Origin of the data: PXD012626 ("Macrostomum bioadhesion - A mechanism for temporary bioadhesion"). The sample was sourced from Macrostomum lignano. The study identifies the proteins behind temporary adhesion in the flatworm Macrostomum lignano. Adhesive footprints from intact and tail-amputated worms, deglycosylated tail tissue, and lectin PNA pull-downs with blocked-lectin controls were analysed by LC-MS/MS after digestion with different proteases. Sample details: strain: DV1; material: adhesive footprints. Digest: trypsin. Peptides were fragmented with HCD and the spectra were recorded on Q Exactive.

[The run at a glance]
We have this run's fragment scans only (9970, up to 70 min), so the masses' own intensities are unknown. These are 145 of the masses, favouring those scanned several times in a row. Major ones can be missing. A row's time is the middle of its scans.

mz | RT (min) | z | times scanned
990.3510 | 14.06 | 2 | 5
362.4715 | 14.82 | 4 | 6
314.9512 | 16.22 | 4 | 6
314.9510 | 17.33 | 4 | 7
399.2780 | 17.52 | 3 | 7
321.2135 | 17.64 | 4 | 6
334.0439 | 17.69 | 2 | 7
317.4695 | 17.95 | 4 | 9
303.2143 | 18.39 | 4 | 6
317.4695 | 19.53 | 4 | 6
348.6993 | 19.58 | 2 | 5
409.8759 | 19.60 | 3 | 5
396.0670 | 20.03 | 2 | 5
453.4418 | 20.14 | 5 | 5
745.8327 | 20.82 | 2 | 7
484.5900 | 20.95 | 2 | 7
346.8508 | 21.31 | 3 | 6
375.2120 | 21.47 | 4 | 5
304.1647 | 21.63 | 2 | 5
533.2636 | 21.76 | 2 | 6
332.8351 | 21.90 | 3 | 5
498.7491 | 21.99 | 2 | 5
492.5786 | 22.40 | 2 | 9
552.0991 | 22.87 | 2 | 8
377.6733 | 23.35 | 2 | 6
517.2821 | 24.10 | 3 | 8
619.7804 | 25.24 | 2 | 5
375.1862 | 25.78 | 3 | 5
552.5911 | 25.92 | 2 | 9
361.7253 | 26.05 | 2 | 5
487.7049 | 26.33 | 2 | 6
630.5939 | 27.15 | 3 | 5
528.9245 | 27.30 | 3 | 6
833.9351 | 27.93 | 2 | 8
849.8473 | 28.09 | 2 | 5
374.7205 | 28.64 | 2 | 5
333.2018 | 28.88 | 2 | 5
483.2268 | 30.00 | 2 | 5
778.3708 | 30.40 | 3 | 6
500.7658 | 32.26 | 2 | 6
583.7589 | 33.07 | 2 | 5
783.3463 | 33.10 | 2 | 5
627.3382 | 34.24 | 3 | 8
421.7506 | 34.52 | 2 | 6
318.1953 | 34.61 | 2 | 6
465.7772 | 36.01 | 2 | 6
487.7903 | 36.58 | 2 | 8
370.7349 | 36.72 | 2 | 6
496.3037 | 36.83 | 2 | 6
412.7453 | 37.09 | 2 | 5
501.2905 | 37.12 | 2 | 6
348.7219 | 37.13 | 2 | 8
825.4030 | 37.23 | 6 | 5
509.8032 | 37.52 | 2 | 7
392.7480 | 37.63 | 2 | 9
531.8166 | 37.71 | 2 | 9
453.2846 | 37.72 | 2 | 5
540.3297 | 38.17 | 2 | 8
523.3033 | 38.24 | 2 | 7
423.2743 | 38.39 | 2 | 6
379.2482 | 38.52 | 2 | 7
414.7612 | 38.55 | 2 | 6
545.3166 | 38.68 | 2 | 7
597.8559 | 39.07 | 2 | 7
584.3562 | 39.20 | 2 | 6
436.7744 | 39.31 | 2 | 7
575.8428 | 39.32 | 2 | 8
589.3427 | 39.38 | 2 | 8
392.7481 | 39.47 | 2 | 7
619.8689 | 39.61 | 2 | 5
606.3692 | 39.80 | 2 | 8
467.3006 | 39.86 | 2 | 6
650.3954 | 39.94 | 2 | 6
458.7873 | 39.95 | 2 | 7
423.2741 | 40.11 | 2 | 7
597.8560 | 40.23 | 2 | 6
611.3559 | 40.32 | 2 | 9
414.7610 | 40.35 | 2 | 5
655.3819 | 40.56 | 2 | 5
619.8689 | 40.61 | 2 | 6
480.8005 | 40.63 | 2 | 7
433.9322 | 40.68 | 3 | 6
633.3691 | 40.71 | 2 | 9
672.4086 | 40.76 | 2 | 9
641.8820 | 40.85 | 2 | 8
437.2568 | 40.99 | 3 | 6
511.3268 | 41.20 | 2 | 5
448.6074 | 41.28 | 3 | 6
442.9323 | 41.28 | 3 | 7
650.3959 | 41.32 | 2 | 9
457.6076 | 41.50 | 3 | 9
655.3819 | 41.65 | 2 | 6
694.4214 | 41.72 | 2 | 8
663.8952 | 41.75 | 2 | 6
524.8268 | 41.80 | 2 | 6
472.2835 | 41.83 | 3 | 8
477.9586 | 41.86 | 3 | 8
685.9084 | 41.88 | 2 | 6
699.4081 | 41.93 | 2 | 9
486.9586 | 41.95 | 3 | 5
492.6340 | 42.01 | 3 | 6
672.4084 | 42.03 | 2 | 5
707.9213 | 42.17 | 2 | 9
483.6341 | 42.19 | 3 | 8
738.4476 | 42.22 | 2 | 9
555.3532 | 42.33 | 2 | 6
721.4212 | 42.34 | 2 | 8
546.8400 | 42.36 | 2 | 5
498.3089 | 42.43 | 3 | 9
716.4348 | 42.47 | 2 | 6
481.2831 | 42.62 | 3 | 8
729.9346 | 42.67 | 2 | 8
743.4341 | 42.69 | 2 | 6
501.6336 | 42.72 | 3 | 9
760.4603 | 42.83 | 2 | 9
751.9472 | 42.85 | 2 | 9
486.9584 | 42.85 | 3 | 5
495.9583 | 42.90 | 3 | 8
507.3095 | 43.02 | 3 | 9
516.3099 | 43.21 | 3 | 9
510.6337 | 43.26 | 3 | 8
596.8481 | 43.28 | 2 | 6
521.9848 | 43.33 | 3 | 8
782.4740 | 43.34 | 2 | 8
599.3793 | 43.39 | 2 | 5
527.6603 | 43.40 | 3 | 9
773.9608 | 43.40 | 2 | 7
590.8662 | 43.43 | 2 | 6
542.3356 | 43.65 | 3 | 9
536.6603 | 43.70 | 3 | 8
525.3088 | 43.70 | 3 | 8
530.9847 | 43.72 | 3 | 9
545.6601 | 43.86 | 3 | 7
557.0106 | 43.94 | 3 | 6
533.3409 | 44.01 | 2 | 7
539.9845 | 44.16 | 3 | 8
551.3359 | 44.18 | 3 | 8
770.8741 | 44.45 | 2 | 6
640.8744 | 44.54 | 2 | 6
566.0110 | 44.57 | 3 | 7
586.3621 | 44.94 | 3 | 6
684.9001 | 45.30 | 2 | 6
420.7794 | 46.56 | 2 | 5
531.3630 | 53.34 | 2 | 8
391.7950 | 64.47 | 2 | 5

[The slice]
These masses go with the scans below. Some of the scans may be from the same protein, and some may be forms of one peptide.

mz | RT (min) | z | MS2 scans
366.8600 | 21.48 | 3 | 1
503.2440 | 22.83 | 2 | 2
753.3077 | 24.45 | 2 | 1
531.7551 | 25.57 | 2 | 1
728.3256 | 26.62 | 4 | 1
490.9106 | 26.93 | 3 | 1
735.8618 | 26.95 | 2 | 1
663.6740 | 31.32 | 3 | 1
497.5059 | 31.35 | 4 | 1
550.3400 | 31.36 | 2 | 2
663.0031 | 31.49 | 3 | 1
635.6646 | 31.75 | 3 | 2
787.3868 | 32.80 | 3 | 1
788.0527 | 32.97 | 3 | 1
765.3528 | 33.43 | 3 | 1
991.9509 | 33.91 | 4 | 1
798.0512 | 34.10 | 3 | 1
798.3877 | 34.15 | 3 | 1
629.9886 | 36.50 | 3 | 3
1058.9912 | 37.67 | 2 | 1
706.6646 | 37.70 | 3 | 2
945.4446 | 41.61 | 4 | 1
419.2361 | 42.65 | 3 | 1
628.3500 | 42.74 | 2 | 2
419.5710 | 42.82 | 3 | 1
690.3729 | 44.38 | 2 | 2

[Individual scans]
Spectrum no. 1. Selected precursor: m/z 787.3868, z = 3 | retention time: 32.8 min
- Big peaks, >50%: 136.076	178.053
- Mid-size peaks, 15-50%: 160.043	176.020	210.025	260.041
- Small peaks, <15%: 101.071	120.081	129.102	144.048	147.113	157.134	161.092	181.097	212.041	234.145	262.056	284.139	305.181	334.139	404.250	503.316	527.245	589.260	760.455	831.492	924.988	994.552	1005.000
Marked peaks: 147.113 -> y1; 234.145 -> y2; 305.181 -> y3; 404.250 -> y4; 503.316 -> y5; 760.455 -> y8; 831.492 -> y9; 994.552 -> y10; 924.988 -> y18^2+; 1005.000 -> y19^2+; 129.102 -> y1-H2O; 334.139 -> b3-H2O; 161.092 -> a2; 136.076 -> imm. Y
Likeliest peptide: STYC(+57.02)GGAWRNNVYATGVVVASK (0.90)
From: WSC domain-containing protein (BOX15_Mlig000253g7, A0A267FNB3)

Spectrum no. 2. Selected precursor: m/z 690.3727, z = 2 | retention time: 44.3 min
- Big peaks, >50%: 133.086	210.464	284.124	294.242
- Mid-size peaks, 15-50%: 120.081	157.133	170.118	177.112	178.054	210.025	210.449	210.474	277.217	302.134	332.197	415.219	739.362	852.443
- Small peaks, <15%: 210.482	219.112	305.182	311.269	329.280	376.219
Marked peaks: 305.182 -> y3; 376.219 -> y4; 739.362 -> y7; 852.443 -> y8; 302.134 -> b3; 415.219 -> b4; 284.124 -> b3-H2O; 120.081 -> imm. F
Likeliest peptide: DSVLLLFTDASAK (0.95)
From: WSC domain-containing protein (BOX15_Mlig000253g7, A0A267FNB3)

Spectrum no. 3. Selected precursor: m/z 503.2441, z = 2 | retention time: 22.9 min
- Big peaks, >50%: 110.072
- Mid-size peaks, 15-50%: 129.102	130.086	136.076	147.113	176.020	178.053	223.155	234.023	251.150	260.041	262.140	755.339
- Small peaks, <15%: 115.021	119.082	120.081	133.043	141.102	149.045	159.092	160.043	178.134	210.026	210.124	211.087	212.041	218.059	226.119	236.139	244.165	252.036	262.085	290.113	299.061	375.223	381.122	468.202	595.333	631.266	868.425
Marked peaks: 147.113 -> y1; 262.140 -> y2; 375.223 -> y3; 755.339 -> y6; 868.425 -> y7; 251.150 -> b2; 468.202 -> b4; 631.266 -> b5; 129.102 -> y1-H2O; 130.086 -> y1-NH3; 223.155 -> a2; 218.059 -> GC(+57.02) internal; 381.122 -> GC(+57.02)Y internal; 110.072 -> imm. H; 133.043 -> imm. C(cam); 136.076 -> imm. Y
Likeliest peptide: HLGC(+57.02)YLDK (0.99)
From: WSC domain-containing protein (BOX15_Mlig000253g7, A0A267FNB3)

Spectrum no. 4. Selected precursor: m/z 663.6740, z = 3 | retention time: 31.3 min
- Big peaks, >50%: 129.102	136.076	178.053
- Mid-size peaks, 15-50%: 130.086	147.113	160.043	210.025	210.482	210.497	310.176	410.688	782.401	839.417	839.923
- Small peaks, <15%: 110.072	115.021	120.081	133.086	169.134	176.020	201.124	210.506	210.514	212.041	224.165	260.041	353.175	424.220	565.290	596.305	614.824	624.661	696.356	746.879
Marked peaks: 147.113 -> y1; 310.176 -> y2; 424.220 -> y3; 596.305 -> y5; 624.661 -> y15^3+; 353.175 -> b5^2+; 410.688 -> b6^2+; 565.290 -> b9^2+; 614.824 -> b10^2+; 696.356 -> b11^2+; 746.879 -> b12^2+; 782.401 -> b13^2+; 839.417 -> b14^2+; 129.102 -> y1-H2O; 130.086 -> y1-NH3; 136.076 -> imm. Y; 839.923 -> b14^2+ isotope
Likeliest peptide: DNRYRDLPVVYTANYK via the M+2 peak (0.99)
From: WSC domain-containing protein (BOX15_Mlig000253g7, A0A267FNB3)

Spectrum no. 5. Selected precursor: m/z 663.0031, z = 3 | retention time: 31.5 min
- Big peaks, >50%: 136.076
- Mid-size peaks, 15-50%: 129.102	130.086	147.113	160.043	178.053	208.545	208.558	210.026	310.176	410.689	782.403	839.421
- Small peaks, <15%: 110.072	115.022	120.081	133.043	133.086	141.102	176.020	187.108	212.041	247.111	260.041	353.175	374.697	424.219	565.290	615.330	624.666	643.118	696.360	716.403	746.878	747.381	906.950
Marked peaks: 147.113 -> y1; 310.176 -> y2; 424.219 -> y3; 624.666 -> y15^3+; 353.175 -> b5^2+; 410.689 -> b6^2+; 565.290 -> b9^2+; 696.360 -> b11^2+; 746.878 -> b12^2+; 782.403 -> b13^2+; 839.421 -> b14^2+; 129.102 -> y1-H2O; 130.086 -> y1-NH3; 136.076 -> imm. Y; 747.381 -> b12^2+ isotope
Likeliest peptide: DNRYRDLPVVYTANYK (0.99)
From: WSC domain-containing protein (BOX15_Mlig000253g7, A0A267FNB3)

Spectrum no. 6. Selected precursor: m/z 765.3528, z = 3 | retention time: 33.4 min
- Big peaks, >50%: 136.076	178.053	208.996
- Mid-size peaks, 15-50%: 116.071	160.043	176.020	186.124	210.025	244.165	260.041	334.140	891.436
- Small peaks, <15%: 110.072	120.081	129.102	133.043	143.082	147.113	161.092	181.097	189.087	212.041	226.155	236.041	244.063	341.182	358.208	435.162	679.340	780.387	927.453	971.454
Marked peaks: 147.113 -> y1; 244.165 -> y2; 358.208 -> y3; 679.340 -> y6; 780.387 -> y7; 927.453 -> y8; 891.436 -> y16^2+; 971.454 -> y17^2+; 189.087 -> b2; 129.102 -> y1-H2O; 226.155 -> y2-H2O; 341.182 -> y3-NH3; 334.140 -> b3-H2O; 161.092 -> a2; 120.081 -> imm. F; 133.043 -> imm. C(cam); 136.076 -> imm. Y
Likeliest peptide: STYC(+57.02)GGAWRNNVFTTGYNPK via the M+1 peak (0.90)
From: WSC domain-containing protein (BOX15_Mlig000253g7, A0A267FNB3)

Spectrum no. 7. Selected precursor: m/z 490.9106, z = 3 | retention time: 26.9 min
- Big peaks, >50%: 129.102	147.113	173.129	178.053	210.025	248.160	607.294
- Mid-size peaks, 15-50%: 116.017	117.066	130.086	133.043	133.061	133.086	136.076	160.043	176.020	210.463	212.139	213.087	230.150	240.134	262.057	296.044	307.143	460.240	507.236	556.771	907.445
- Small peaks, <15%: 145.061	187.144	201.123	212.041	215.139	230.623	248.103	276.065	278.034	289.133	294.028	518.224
Marked peaks: 147.113 -> y1; 307.143 -> y2; 507.236 -> y8^2+; 556.771 -> y9^2+; 607.294 -> y10^2+; 145.061 -> b2; 129.102 -> y1-H2O; 130.086 -> y1-NH3; 289.133 -> y2-H2O; 240.134 -> b3-H2O; 117.066 -> a2; 230.150 -> a3; 133.043 -> imm. C(cam); 136.076 -> imm. Y
Likeliest peptide: GSITVGRC(+57.02)YGLC(+57.02)K (0.99)
From: WSC domain-containing protein (BOX15_Mlig000253g7, A0A267FNB3)

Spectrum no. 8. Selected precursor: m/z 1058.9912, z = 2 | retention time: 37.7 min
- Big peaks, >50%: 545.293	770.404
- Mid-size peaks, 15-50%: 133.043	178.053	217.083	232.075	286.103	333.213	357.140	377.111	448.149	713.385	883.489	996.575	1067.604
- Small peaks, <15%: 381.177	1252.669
Marked peaks: 333.213 -> y3; 545.293 -> y5; 713.385 -> y7; 770.404 -> y8; 883.489 -> y9; 996.575 -> y10; 1067.604 -> y11; 1252.669 -> y13; 217.083 -> b2; 377.111 -> b3; 448.149 -> b4; 232.075 -> C(+57.02)A internal; 381.177 -> PAPD internal; 133.043 -> imm. C(cam)
Likeliest peptide: SEC(+57.02)AC(+57.02)AWNAALLGPAPDSVK (0.99)
From: Uncharacterized protein (BOX15_Mlig001761g3, A0A267GF15)

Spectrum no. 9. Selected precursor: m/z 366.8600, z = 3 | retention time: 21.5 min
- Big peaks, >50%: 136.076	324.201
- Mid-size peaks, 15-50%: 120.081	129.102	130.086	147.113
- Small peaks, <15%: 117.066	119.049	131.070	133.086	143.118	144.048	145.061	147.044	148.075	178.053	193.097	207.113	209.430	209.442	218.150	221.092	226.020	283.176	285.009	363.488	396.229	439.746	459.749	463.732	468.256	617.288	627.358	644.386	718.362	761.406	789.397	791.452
Marked peaks: 147.113 -> y1; 218.150 -> y2; 644.386 -> y6; 791.452 -> y7; 396.229 -> y7^2+; 439.746 -> y8^2+; 468.256 -> y9^2+; 221.092 -> b2; 129.102 -> y1-H2O; 130.086 -> y1-NH3; 627.358 -> y6-NH3; 193.097 -> a2; 117.066 -> GS-CO internal; 145.061 -> GS internal; 120.081 -> imm. F; 136.076 -> imm. Y
Likeliest peptide: YGSFGRVNAK (0.95)
From: WSC domain-containing protein (BOX15_Mlig000253g7, A0A267FNB3)

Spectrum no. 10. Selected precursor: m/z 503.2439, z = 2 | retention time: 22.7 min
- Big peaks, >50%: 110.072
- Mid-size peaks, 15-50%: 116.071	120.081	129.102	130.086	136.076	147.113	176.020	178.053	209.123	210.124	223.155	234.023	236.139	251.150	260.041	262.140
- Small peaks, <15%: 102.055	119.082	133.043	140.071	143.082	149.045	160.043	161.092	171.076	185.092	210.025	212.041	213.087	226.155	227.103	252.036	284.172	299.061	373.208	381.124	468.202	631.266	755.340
Same precursor as scan 3 and at about the same time. The peaks in common include that scan's b2, b4, b5, y1, y2 and y6.
Marked peaks: 147.113 -> y1; 262.140 -> y2; 755.340 -> y6; 251.150 -> b2; 468.202 -> b4; 631.266 -> b5; 129.102 -> y1-H2O; 130.086 -> y1-NH3; 223.155 -> a2; 381.124 -> GC(+57.02)Y internal; 110.072 -> imm. H; 133.043 -> imm. C(cam); 136.076 -> imm. Y
Likeliest peptide: HLGC(+57.02)YLDK (0.99)
From: WSC domain-containing protein (BOX15_Mlig000253g7, A0A267FNB3)

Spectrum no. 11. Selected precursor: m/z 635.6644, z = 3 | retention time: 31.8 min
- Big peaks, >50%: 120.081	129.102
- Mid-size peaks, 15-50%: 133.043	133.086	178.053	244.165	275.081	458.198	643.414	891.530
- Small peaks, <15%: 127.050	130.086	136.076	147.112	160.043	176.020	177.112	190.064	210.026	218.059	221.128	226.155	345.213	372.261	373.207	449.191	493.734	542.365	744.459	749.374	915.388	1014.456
Marked peaks: 147.112 -> y1; 244.165 -> y2; 372.261 -> y3; 542.365 -> y5; 643.414 -> y6; 744.459 -> y7; 891.530 -> y8; 218.059 -> b2; 275.081 -> b3; 915.388 -> b8; 458.198 -> b8^2+; 1014.456 -> b9; 129.102 -> y1-H2O; 130.086 -> y1-NH3; 226.155 -> y2-H2O; 449.191 -> b8-H2O^2+; 133.043 -> a1; 190.064 -> a2; 373.207 -> TTGL internal; 120.081 -> imm. F
Likeliest peptide: C(+57.02)GGPWRNSVFTTGLKPK (0.99)
From: WSC domain-containing protein (BOX15_Mlig000253g7, A0A267FNB3)

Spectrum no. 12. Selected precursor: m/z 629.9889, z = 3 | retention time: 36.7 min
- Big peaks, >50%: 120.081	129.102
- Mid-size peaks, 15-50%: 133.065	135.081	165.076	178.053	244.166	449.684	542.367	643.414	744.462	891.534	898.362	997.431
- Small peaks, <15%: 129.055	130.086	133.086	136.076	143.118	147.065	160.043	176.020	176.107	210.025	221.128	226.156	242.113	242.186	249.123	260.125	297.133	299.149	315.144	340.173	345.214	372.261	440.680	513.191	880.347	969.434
Marked peaks: 244.166 -> y2; 372.261 -> y3; 542.367 -> y5; 643.414 -> y6; 744.462 -> y7; 891.534 -> y8; 898.362 -> b8; 449.684 -> b8^2+; 997.431 -> b9; 129.102 -> y1-H2O; 130.086 -> y1-NH3; 226.156 -> y2-H2O; 880.347 -> b8-H2O; 440.680 -> b8-H2O^2+; 969.434 -> a9; 221.128 -> FT-CO internal; 242.113 -> TTG-H2O internal; 242.186 -> LK internal; 249.123 -> FT internal; 260.125 -> TTG internal; 120.081 -> imm. F
Likeliest peptide: C(+39.99)GGPWRNSVFTTGLKPK (0.35)
From: WSC domain-containing protein (BOX15_Mlig000253g7, A0A267FNB3), if the peptide is right

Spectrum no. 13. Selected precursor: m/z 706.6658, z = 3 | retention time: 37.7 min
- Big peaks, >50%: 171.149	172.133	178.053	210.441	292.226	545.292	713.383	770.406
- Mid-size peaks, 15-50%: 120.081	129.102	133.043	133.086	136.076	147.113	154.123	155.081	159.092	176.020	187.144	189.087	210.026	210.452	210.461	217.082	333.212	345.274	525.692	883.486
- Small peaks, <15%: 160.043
Marked peaks: 147.113 -> y1; 333.212 -> y3; 545.292 -> y5; 713.383 -> y7; 770.406 -> y8; 883.486 -> y9; 217.082 -> b2; 129.102 -> y1-H2O; 189.087 -> a2; 133.043 -> imm. C(cam); 159.092 -> imm. W
Likeliest peptide: SEC(+57.02)AC(+57.02)AWNAALLGPAPDSVK via the M+1 peak (0.90)
From: Uncharacterized protein (BOX15_Mlig001761g3, A0A267GF15)

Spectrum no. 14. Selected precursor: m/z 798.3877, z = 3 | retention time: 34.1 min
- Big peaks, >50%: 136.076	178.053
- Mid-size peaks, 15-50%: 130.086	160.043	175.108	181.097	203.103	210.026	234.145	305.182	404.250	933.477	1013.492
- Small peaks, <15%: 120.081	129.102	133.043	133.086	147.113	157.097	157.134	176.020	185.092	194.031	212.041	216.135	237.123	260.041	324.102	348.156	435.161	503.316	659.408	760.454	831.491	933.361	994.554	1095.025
Marked peaks: 147.113 -> y1; 234.145 -> y2; 305.182 -> y3; 404.250 -> y4; 503.316 -> y5; 659.408 -> y7; 760.454 -> y8; 831.491 -> y9; 994.554 -> y10; 933.477 -> y18^2+; 1013.492 -> y19^2+; 1095.025 -> y20^2+; 203.103 -> b2; 129.102 -> y1-H2O; 130.086 -> y1-NH3; 216.135 -> y2-H2O; 185.092 -> b2-H2O; 348.156 -> b3-H2O; 175.108 -> a2; 157.097 -> GV internal; 324.102 -> YC(+57.02) internal; 133.043 -> imm. C(cam); 136.076 -> imm. Y
Likeliest peptide: TTYC(+57.02)GGSWRNDVYATGVVVASK via the M+2 peak (0.99)
From: WSC domain-containing protein (BOX15_Mlig000253g7, A0A267FNB3)

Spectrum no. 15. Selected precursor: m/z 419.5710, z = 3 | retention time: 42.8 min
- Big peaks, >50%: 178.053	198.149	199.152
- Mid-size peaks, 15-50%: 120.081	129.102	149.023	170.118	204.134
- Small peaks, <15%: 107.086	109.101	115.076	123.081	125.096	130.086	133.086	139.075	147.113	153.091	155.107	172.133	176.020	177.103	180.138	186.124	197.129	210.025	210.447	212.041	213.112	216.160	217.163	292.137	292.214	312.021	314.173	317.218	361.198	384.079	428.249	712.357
Marked peaks: 147.113 -> y1; 204.134 -> y2; 317.218 -> y3; 361.198 -> b3; 712.357 -> b6; 129.102 -> y1-H2O; 130.086 -> y1-NH3; 186.124 -> y2-H2O; 428.249 -> y4-NH3; 177.103 -> a2; 120.081 -> imm. F
Likeliest peptide: GFRFFGVQIGK via the M+1 peak (0.95)
From: WSC domain-containing protein (BOX15_Mlig000253g7, A0A267FNB3)

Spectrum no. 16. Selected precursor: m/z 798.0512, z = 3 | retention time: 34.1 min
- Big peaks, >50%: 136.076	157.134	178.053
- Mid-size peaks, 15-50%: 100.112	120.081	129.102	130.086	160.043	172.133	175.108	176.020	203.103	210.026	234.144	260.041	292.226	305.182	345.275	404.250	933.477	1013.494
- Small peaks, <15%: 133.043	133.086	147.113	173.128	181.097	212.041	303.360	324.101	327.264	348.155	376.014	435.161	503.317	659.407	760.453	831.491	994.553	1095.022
Marked peaks: 147.113 -> y1; 234.144 -> y2; 305.182 -> y3; 404.250 -> y4; 503.317 -> y5; 659.407 -> y7; 760.453 -> y8; 831.491 -> y9; 994.553 -> y10; 933.477 -> y18^2+; 1013.494 -> y19^2+; 1095.022 -> y20^2+; 203.103 -> b2; 129.102 -> y1-H2O; 130.086 -> y1-NH3; 348.155 -> b3-H2O; 175.108 -> a2; 324.101 -> YC(+57.02) internal; 133.043 -> imm. C(cam); 136.076 -> imm. Y
Likeliest peptide: TTYC(+57.02)GGSWRNDVYATGVVVASK via the M+1 peak (0.99)
From: WSC domain-containing protein (BOX15_Mlig000253g7, A0A267FNB3)

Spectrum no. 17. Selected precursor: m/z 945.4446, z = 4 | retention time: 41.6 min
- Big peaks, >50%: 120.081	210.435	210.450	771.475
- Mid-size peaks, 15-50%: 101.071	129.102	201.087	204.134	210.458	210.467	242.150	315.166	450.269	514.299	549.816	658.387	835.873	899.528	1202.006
Marked peaks: 204.134 -> y2; 835.873 -> y14^2+; 1202.006 -> y21^2+; 658.387 -> b6; 771.475 -> b7; 899.528 -> b8; 450.269 -> b8^2+; 514.299 -> b9^2+; 549.816 -> b10^2+; 129.102 -> y1-H2O; 315.166 -> y3-H2O; 201.087 -> AE internal; 242.150 -> LQ internal; 101.071 -> imm. Q; 120.081 -> imm. F
Likeliest peptide: LSTRSILQQAEFGGVEC(+57.02)TEPLEKFDDC(+57.02)FGEEGK via the M+2 peak (0.90)
From: Uncharacterized protein (BOX15_Mlig001761g3, A0A267GF15)

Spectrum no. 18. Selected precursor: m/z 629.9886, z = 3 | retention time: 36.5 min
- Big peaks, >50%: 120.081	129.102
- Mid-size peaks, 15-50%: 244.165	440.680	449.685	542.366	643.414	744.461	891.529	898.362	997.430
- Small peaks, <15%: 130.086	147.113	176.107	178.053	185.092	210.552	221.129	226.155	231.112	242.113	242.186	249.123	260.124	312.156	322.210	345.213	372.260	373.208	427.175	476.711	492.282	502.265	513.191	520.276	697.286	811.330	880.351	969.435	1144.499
Compared with scan 11, the neutral mass is about 17.03 Da lighter. The peaks in common include scan 11's y1, y2, y3, y5, y6, y7 and y8. Shifted by that mass, divided by the ion's charge: scan 11's b8 to 898.362, b8^2+ to 449.685, b9 to 997.430.
Marked peaks: 147.113 -> y1; 244.165 -> y2; 372.260 -> y3; 542.366 -> y5; 643.414 -> y6; 322.210 -> y6^2+; 744.461 -> y7; 891.529 -> y8; 697.286 -> b6; 811.330 -> b7; 898.362 -> b8; 449.685 -> b8^2+; 997.430 -> b9; 1144.499 -> b10; 129.102 -> y1-H2O; 130.086 -> y1-NH3; 226.155 -> y2-H2O; 880.351 -> b8-H2O; 440.680 -> b8-H2O^2+; 969.435 -> a9; 221.129 -> FT-CO internal; 231.112 -> FT-H2O internal; 242.113 -> TTG-H2O internal; 242.186 -> LK internal; 249.123 -> FT internal; 260.124 -> TTG internal; 373.208 -> TTGL internal; 120.081 -> imm. F
Likeliest peptide: C(+39.99)GGPWRNSVFTTGLKPK (0.65)
From: WSC domain-containing protein (BOX15_Mlig000253g7, A0A267FNB3), if the peptide is right

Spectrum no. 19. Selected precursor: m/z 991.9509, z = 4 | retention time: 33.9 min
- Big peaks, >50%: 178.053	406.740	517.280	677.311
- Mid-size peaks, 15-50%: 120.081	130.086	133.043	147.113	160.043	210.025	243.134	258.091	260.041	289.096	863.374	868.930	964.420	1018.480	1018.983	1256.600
Marked peaks: 147.113 -> y1; 517.280 -> y4; 677.311 -> y5; 863.374 -> y7; 964.420 -> y8; 406.740 -> b7^2+; 868.930 -> b17^2+; 1018.480 -> b20^2+; 130.086 -> y1-NH3; 243.134 -> LE internal; 258.091 -> C(+57.02)P internal; 289.096 -> C(+57.02)Q internal; 120.081 -> imm. F; 133.043 -> imm. C(cam); 1018.983 -> b20^2+ isotope
Likeliest peptide: RSRDILAPAGPGGAEC(+57.02)QPSDFSQLEAC(+57.02)QTADC(+57.02)PC(+57.02)IK via the M+2 peak (0.35); RSRDILAPAGPGGAEC(+57.02)QPSDFSQ(+0.98)LEAC(+57.02)QTADC(+57.02)PC(+57.02)IK via the M+1 peak (0.20)
Either deamidation, or the instrument picked a heavier isotope.
From: Uncharacterized protein (BOX15_Mlig001761g3, A0A267GF15), if the peptide is right

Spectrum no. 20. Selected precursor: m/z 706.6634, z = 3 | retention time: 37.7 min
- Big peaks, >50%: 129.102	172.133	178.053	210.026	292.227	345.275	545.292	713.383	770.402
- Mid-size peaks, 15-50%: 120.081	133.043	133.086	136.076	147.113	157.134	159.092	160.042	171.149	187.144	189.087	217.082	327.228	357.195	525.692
Marked peaks: 147.113 -> y1; 545.292 -> y5; 713.383 -> y7; 357.195 -> y7^2+; 770.402 -> y8; 217.082 -> b2; 129.102 -> y1-H2O; 189.087 -> a2; 133.043 -> imm. C(cam); 159.092 -> imm. W
Likeliest peptide: SEC(+57.02)AC(+57.02)AWNAALLGPAPDSVK via the M+1 peak (0.90)
From: Uncharacterized protein (BOX15_Mlig001761g3, A0A267GF15)

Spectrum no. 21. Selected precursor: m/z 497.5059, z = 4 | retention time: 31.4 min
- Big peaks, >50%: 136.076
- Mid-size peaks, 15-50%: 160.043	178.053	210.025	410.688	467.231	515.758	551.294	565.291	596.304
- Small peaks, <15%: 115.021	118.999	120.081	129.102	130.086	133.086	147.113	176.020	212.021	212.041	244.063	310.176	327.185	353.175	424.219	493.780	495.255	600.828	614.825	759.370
The same neutral mass as scan 5, at another charge and at about the same time. Recurring here: that scan's b5^2+, b6^2+, b9^2+, y1, y2 and y3.
Marked peaks: 147.113 -> y1; 310.176 -> y2; 424.219 -> y3; 495.255 -> y4; 596.304 -> y5; 759.370 -> y6; 353.175 -> b5^2+; 410.688 -> b6^2+; 467.231 -> b7^2+; 515.758 -> b8^2+; 565.291 -> b9^2+; 614.825 -> b10^2+; 129.102 -> y1-H2O; 130.086 -> y1-NH3; 136.076 -> imm. Y
Likeliest peptide: DNRYRDLPVVYTANYK (0.99)
From: WSC domain-containing protein (BOX15_Mlig000253g7, A0A267FNB3)

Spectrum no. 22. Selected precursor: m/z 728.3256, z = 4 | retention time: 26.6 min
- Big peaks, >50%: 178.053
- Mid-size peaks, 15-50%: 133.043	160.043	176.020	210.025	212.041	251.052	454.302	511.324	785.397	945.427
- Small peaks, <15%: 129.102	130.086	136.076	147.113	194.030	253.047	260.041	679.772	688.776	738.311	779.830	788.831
Marked peaks: no assignments
Likeliest peptide: none found

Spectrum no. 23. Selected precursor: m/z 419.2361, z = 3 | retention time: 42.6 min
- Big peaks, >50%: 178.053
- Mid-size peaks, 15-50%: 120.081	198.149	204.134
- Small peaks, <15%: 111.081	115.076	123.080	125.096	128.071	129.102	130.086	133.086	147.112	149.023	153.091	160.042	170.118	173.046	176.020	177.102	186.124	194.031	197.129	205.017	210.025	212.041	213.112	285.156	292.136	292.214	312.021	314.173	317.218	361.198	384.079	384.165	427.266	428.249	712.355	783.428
Marked peaks: 147.112 -> y1; 204.134 -> y2; 317.218 -> y3; 361.198 -> b3; 712.355 -> b6; 129.102 -> y1-H2O; 130.086 -> y1-NH3; 186.124 -> y2-H2O; 427.266 -> y4-H2O; 428.249 -> y4-NH3; 177.102 -> a2; 285.156 -> GVQ internal; 120.081 -> imm. F
Likeliest peptide: GFRFFGVQIGK (0.95)
From: WSC domain-containing protein (BOX15_Mlig000253g7, A0A267FNB3)

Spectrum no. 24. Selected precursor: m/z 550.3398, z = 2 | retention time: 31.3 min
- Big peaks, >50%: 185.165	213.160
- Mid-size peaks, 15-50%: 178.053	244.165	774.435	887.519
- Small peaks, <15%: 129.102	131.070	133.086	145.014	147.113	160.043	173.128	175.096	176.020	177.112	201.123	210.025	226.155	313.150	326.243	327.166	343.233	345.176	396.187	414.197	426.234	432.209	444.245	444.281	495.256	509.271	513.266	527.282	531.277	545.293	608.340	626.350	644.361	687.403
Marked peaks: 147.113 -> y1; 244.165 -> y2; 343.233 -> y3; 444.281 -> y4; 687.403 -> y7; 774.435 -> y8; 887.519 -> y9; 213.160 -> b2; 326.243 -> b3; 129.102 -> y1-H2O; 226.155 -> y2-H2O; 185.165 -> a2; 173.128 -> LS-CO internal; 201.123 -> LS internal; 345.176 -> LSGS internal
Likeliest peptide: LVLSGSVTVPK (0.99)
From: WSC domain-containing protein (BOX15_Mlig000253g7, A0A267FNB3)

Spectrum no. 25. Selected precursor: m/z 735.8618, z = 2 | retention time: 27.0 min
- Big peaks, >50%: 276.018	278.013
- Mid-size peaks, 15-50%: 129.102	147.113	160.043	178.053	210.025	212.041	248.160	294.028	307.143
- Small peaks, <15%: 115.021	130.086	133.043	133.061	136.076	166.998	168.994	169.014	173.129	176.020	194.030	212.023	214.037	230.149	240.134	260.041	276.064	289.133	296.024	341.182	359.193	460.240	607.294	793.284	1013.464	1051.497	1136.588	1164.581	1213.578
Same neutral mass as scan 7, in a different charge state and at about the same time. Recurring here: that scan's y1, y2 and y10^2+.
Marked peaks: 147.113 -> y1; 307.143 -> y2; 1013.464 -> y8; 1213.578 -> y10; 607.294 -> y10^2+; 359.193 -> b4; 1051.497 -> b10; 1164.581 -> b11; 129.102 -> y1-H2O; 130.086 -> y1-NH3; 289.133 -> y2-H2O; 240.134 -> b3-H2O; 341.182 -> b4-H2O; 230.149 -> a3; 1136.588 -> a11; 133.043 -> imm. C(cam); 136.076 -> imm. Y
Likeliest peptide: GSITVGRC(+57.02)YGLC(+57.02)K (0.99)
From: WSC domain-containing protein (BOX15_Mlig000253g7, A0A267FNB3)

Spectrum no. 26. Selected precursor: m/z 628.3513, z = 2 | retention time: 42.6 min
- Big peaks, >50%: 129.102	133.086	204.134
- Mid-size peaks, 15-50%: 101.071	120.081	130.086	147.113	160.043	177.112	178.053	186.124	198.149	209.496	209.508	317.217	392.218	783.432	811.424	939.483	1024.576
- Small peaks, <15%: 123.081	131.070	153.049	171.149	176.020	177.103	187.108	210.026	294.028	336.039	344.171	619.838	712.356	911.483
Same neutral mass as scan 23, at another charge and at about the same time. Shared peaks include scan 23's b6, y1, y2 and y3.
Marked peaks: 147.113 -> y1; 204.134 -> y2; 317.217 -> y3; 712.356 -> b6; 811.424 -> b7; 939.483 -> b8; 129.102 -> y1-H2O; 130.086 -> y1-NH3; 186.124 -> y2-H2O; 187.108 -> y2-NH3; 344.171 -> b3-NH3; 177.103 -> a2; 783.432 -> a7; 911.483 -> a8; 619.838 -> p-NH3^2+; 101.071 -> imm. Q; 120.081 -> imm. F
Likeliest peptide: GFRFFGVQIGK (0.95)
From: WSC domain-containing protein (BOX15_Mlig000253g7, A0A267FNB3)

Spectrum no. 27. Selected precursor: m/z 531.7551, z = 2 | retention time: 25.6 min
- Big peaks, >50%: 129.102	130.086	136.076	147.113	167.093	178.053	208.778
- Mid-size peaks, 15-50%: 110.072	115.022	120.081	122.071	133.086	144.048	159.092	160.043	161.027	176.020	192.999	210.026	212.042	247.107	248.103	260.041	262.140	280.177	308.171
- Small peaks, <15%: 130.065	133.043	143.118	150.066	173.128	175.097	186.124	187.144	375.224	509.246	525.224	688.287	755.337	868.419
Marked peaks: 147.113 -> y1; 262.140 -> y2; 375.224 -> y3; 755.337 -> y6; 868.419 -> y7; 308.171 -> b2; 525.224 -> b4; 688.287 -> b5; 129.102 -> y1-H2O; 130.086 -> y1-NH3; 167.093 -> a1; 280.177 -> a2; 110.072 -> imm. H; 133.043 -> imm. C(cam); 136.076 -> imm. Y
Likeliest peptide: H(+57.02)LGC(+57.02)YLDK (0.45); (+57.02)-HLGC(+57.02)YLDK (0.45)
Localization is not certain.
From: WSC domain-containing protein (BOX15_Mlig000253g7, A0A267FNB3)

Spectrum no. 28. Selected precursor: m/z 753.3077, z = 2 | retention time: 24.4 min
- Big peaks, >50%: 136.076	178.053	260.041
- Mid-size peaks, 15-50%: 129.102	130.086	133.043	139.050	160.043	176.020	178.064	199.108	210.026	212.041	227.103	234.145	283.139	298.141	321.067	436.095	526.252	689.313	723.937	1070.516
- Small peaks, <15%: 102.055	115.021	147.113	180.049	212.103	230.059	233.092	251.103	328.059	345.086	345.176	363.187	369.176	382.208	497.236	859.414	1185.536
Marked peaks: 147.113 -> y1; 234.145 -> y2; 363.187 -> y3; 526.252 -> y4; 689.313 -> y5; 859.414 -> y7; 1070.516 -> y9; 1185.536 -> y10; 321.067 -> b2; 436.095 -> b3; 129.102 -> y1-H2O; 130.086 -> y1-NH3; 345.176 -> y3-H2O; 133.043 -> a1; 283.139 -> PNA internal; 382.208 -> PNAV internal; 497.236 -> AVYY internal; 102.055 -> imm. E; 136.076 -> imm. Y
Likeliest peptide: C(+57.02)C(+57.02)DPNAVYYESK (0.98)
From: Uncharacterized protein (BOX15_Mlig001761g3, A0A267GF15)

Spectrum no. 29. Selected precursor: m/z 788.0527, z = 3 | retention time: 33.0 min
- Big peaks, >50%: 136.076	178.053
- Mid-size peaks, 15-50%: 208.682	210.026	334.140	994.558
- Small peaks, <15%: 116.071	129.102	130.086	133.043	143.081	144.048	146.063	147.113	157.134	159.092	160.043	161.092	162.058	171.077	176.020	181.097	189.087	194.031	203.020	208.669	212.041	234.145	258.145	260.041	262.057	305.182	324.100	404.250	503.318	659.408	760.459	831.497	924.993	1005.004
Marked peaks: 147.113 -> y1; 234.145 -> y2; 305.182 -> y3; 404.250 -> y4; 503.318 -> y5; 659.408 -> y7; 760.459 -> y8; 831.497 -> y9; 994.558 -> y10; 924.993 -> y18^2+; 1005.004 -> y19^2+; 189.087 -> b2; 129.102 -> y1-H2O; 130.086 -> y1-NH3; 171.077 -> b2-H2O; 334.140 -> b3-H2O; 161.092 -> a2; 258.145 -> TGV internal; 324.100 -> YC(+57.02) internal; 133.043 -> imm. C(cam); 136.076 -> imm. Y; 159.092 -> imm. W
Likeliest peptide: STYC(+57.02)GGAWRNNVYATGVVVASK via the M+2 peak (0.99)
From: WSC domain-containing protein (BOX15_Mlig000253g7, A0A267FNB3)

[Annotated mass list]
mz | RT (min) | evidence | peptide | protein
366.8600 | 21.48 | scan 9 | YGSFGRVNAK | WSC domain-containing protein (A0A267FNB3)
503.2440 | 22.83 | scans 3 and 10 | HLGC(+57.02)YLDK | WSC domain-containing protein (A0A267FNB3)
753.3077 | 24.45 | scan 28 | C(+57.02)C(+57.02)DPNAVYYESK | Uncharacterized protein (A0A267GF15)
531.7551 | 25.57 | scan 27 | H(+57.02)LGC(+57.02)YLDK (site uncertain) | WSC domain-containing protein (A0A267FNB3)
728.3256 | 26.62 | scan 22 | not assigned | -
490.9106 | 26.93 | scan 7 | GSITVGRC(+57.02)YGLC(+57.02)K | WSC domain-containing protein (A0A267FNB3)
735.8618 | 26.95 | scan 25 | GSITVGRC(+57.02)YGLC(+57.02)K | WSC domain-containing protein (A0A267FNB3)
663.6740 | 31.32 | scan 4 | DNRYRDLPVVYTANYK via the M+2 peak | WSC domain-containing protein (A0A267FNB3)
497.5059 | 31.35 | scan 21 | DNRYRDLPVVYTANYK | WSC domain-containing protein (A0A267FNB3)
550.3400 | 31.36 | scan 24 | LVLSGSVTVPK | WSC domain-containing protein (A0A267FNB3)
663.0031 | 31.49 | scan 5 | DNRYRDLPVVYTANYK | WSC domain-containing protein (A0A267FNB3)
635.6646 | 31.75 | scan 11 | C(+57.02)GGPWRNSVFTTGLKPK | WSC domain-containing protein (A0A267FNB3)
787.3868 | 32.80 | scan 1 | STYC(+57.02)GGAWRNNVYATGVVVASK | WSC domain-containing protein (A0A267FNB3)
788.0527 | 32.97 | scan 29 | STYC(+57.02)GGAWRNNVYATGVVVASK via the M+2 peak | WSC domain-containing protein (A0A267FNB3)
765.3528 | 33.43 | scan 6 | STYC(+57.02)GGAWRNNVFTTGYNPK via the M+1 peak | WSC domain-containing protein (A0A267FNB3)
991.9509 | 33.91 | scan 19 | RSRDILAPAGPGGAEC(+57.02)QPSDFSQLEAC(+57.02)QTADC(+57.02)PC(+57.02)IK via the M+2 peak (only a guess) | Uncharacterized protein (A0A267GF15), if the peptide is right
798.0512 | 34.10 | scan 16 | TTYC(+57.02)GGSWRNDVYATGVVVASK via the M+1 peak | WSC domain-containing protein (A0A267FNB3)
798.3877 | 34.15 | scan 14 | TTYC(+57.02)GGSWRNDVYATGVVVASK via the M+2 peak | WSC domain-containing protein (A0A267FNB3)
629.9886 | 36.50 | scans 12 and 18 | C(+39.99)GGPWRNSVFTTGLKPK (uncertain) | WSC domain-containing protein (A0A267FNB3), if the peptide is right
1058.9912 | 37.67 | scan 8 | SEC(+57.02)AC(+57.02)AWNAALLGPAPDSVK | Uncharacterized protein (A0A267GF15)
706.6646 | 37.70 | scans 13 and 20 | SEC(+57.02)AC(+57.02)AWNAALLGPAPDSVK via the M+1 peak | Uncharacterized protein (A0A267GF15)
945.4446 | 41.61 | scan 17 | LSTRSILQQAEFGGVEC(+57.02)TEPLEKFDDC(+57.02)FGEEGK via the M+2 peak | Uncharacterized protein (A0A267GF15)
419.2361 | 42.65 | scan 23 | GFRFFGVQIGK | WSC domain-containing protein (A0A267FNB3)
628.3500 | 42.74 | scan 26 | GFRFFGVQIGK | WSC domain-containing protein (A0A267FNB3)
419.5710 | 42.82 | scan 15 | GFRFFGVQIGK via the M+1 peak | WSC domain-containing protein (A0A267FNB3)
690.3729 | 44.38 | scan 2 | DSVLLLFTDASAK | WSC domain-containing protein (A0A267FNB3)

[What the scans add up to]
- Scans 1, 2, 3, 4, 5, 6, 7, 9, 10, 11, 14, 15, 16, 21, 23, 24, 25, 26, 27 and 29: 11 peptides of WSC domain-containing protein (BOX15_Mlig000253g7, A0A267FNB3). These scans cover residues 2-17, 73-89, 117-129, 132-142, 248-257, 296-303, 311-321, 368-389, 569-590, 968-987 and 1110-1122 of its 1315 residues. Scans 12 and 18 may belong here too.
- Scans 8, 13, 17, 20 and 28: 3 peptides of Uncharacterized protein (BOX15_Mlig001761g3, A0A267GF15). These scans cover residues 1926-1945 and 2001-2045 of its 2280 residues. Scan 19 may belong here too.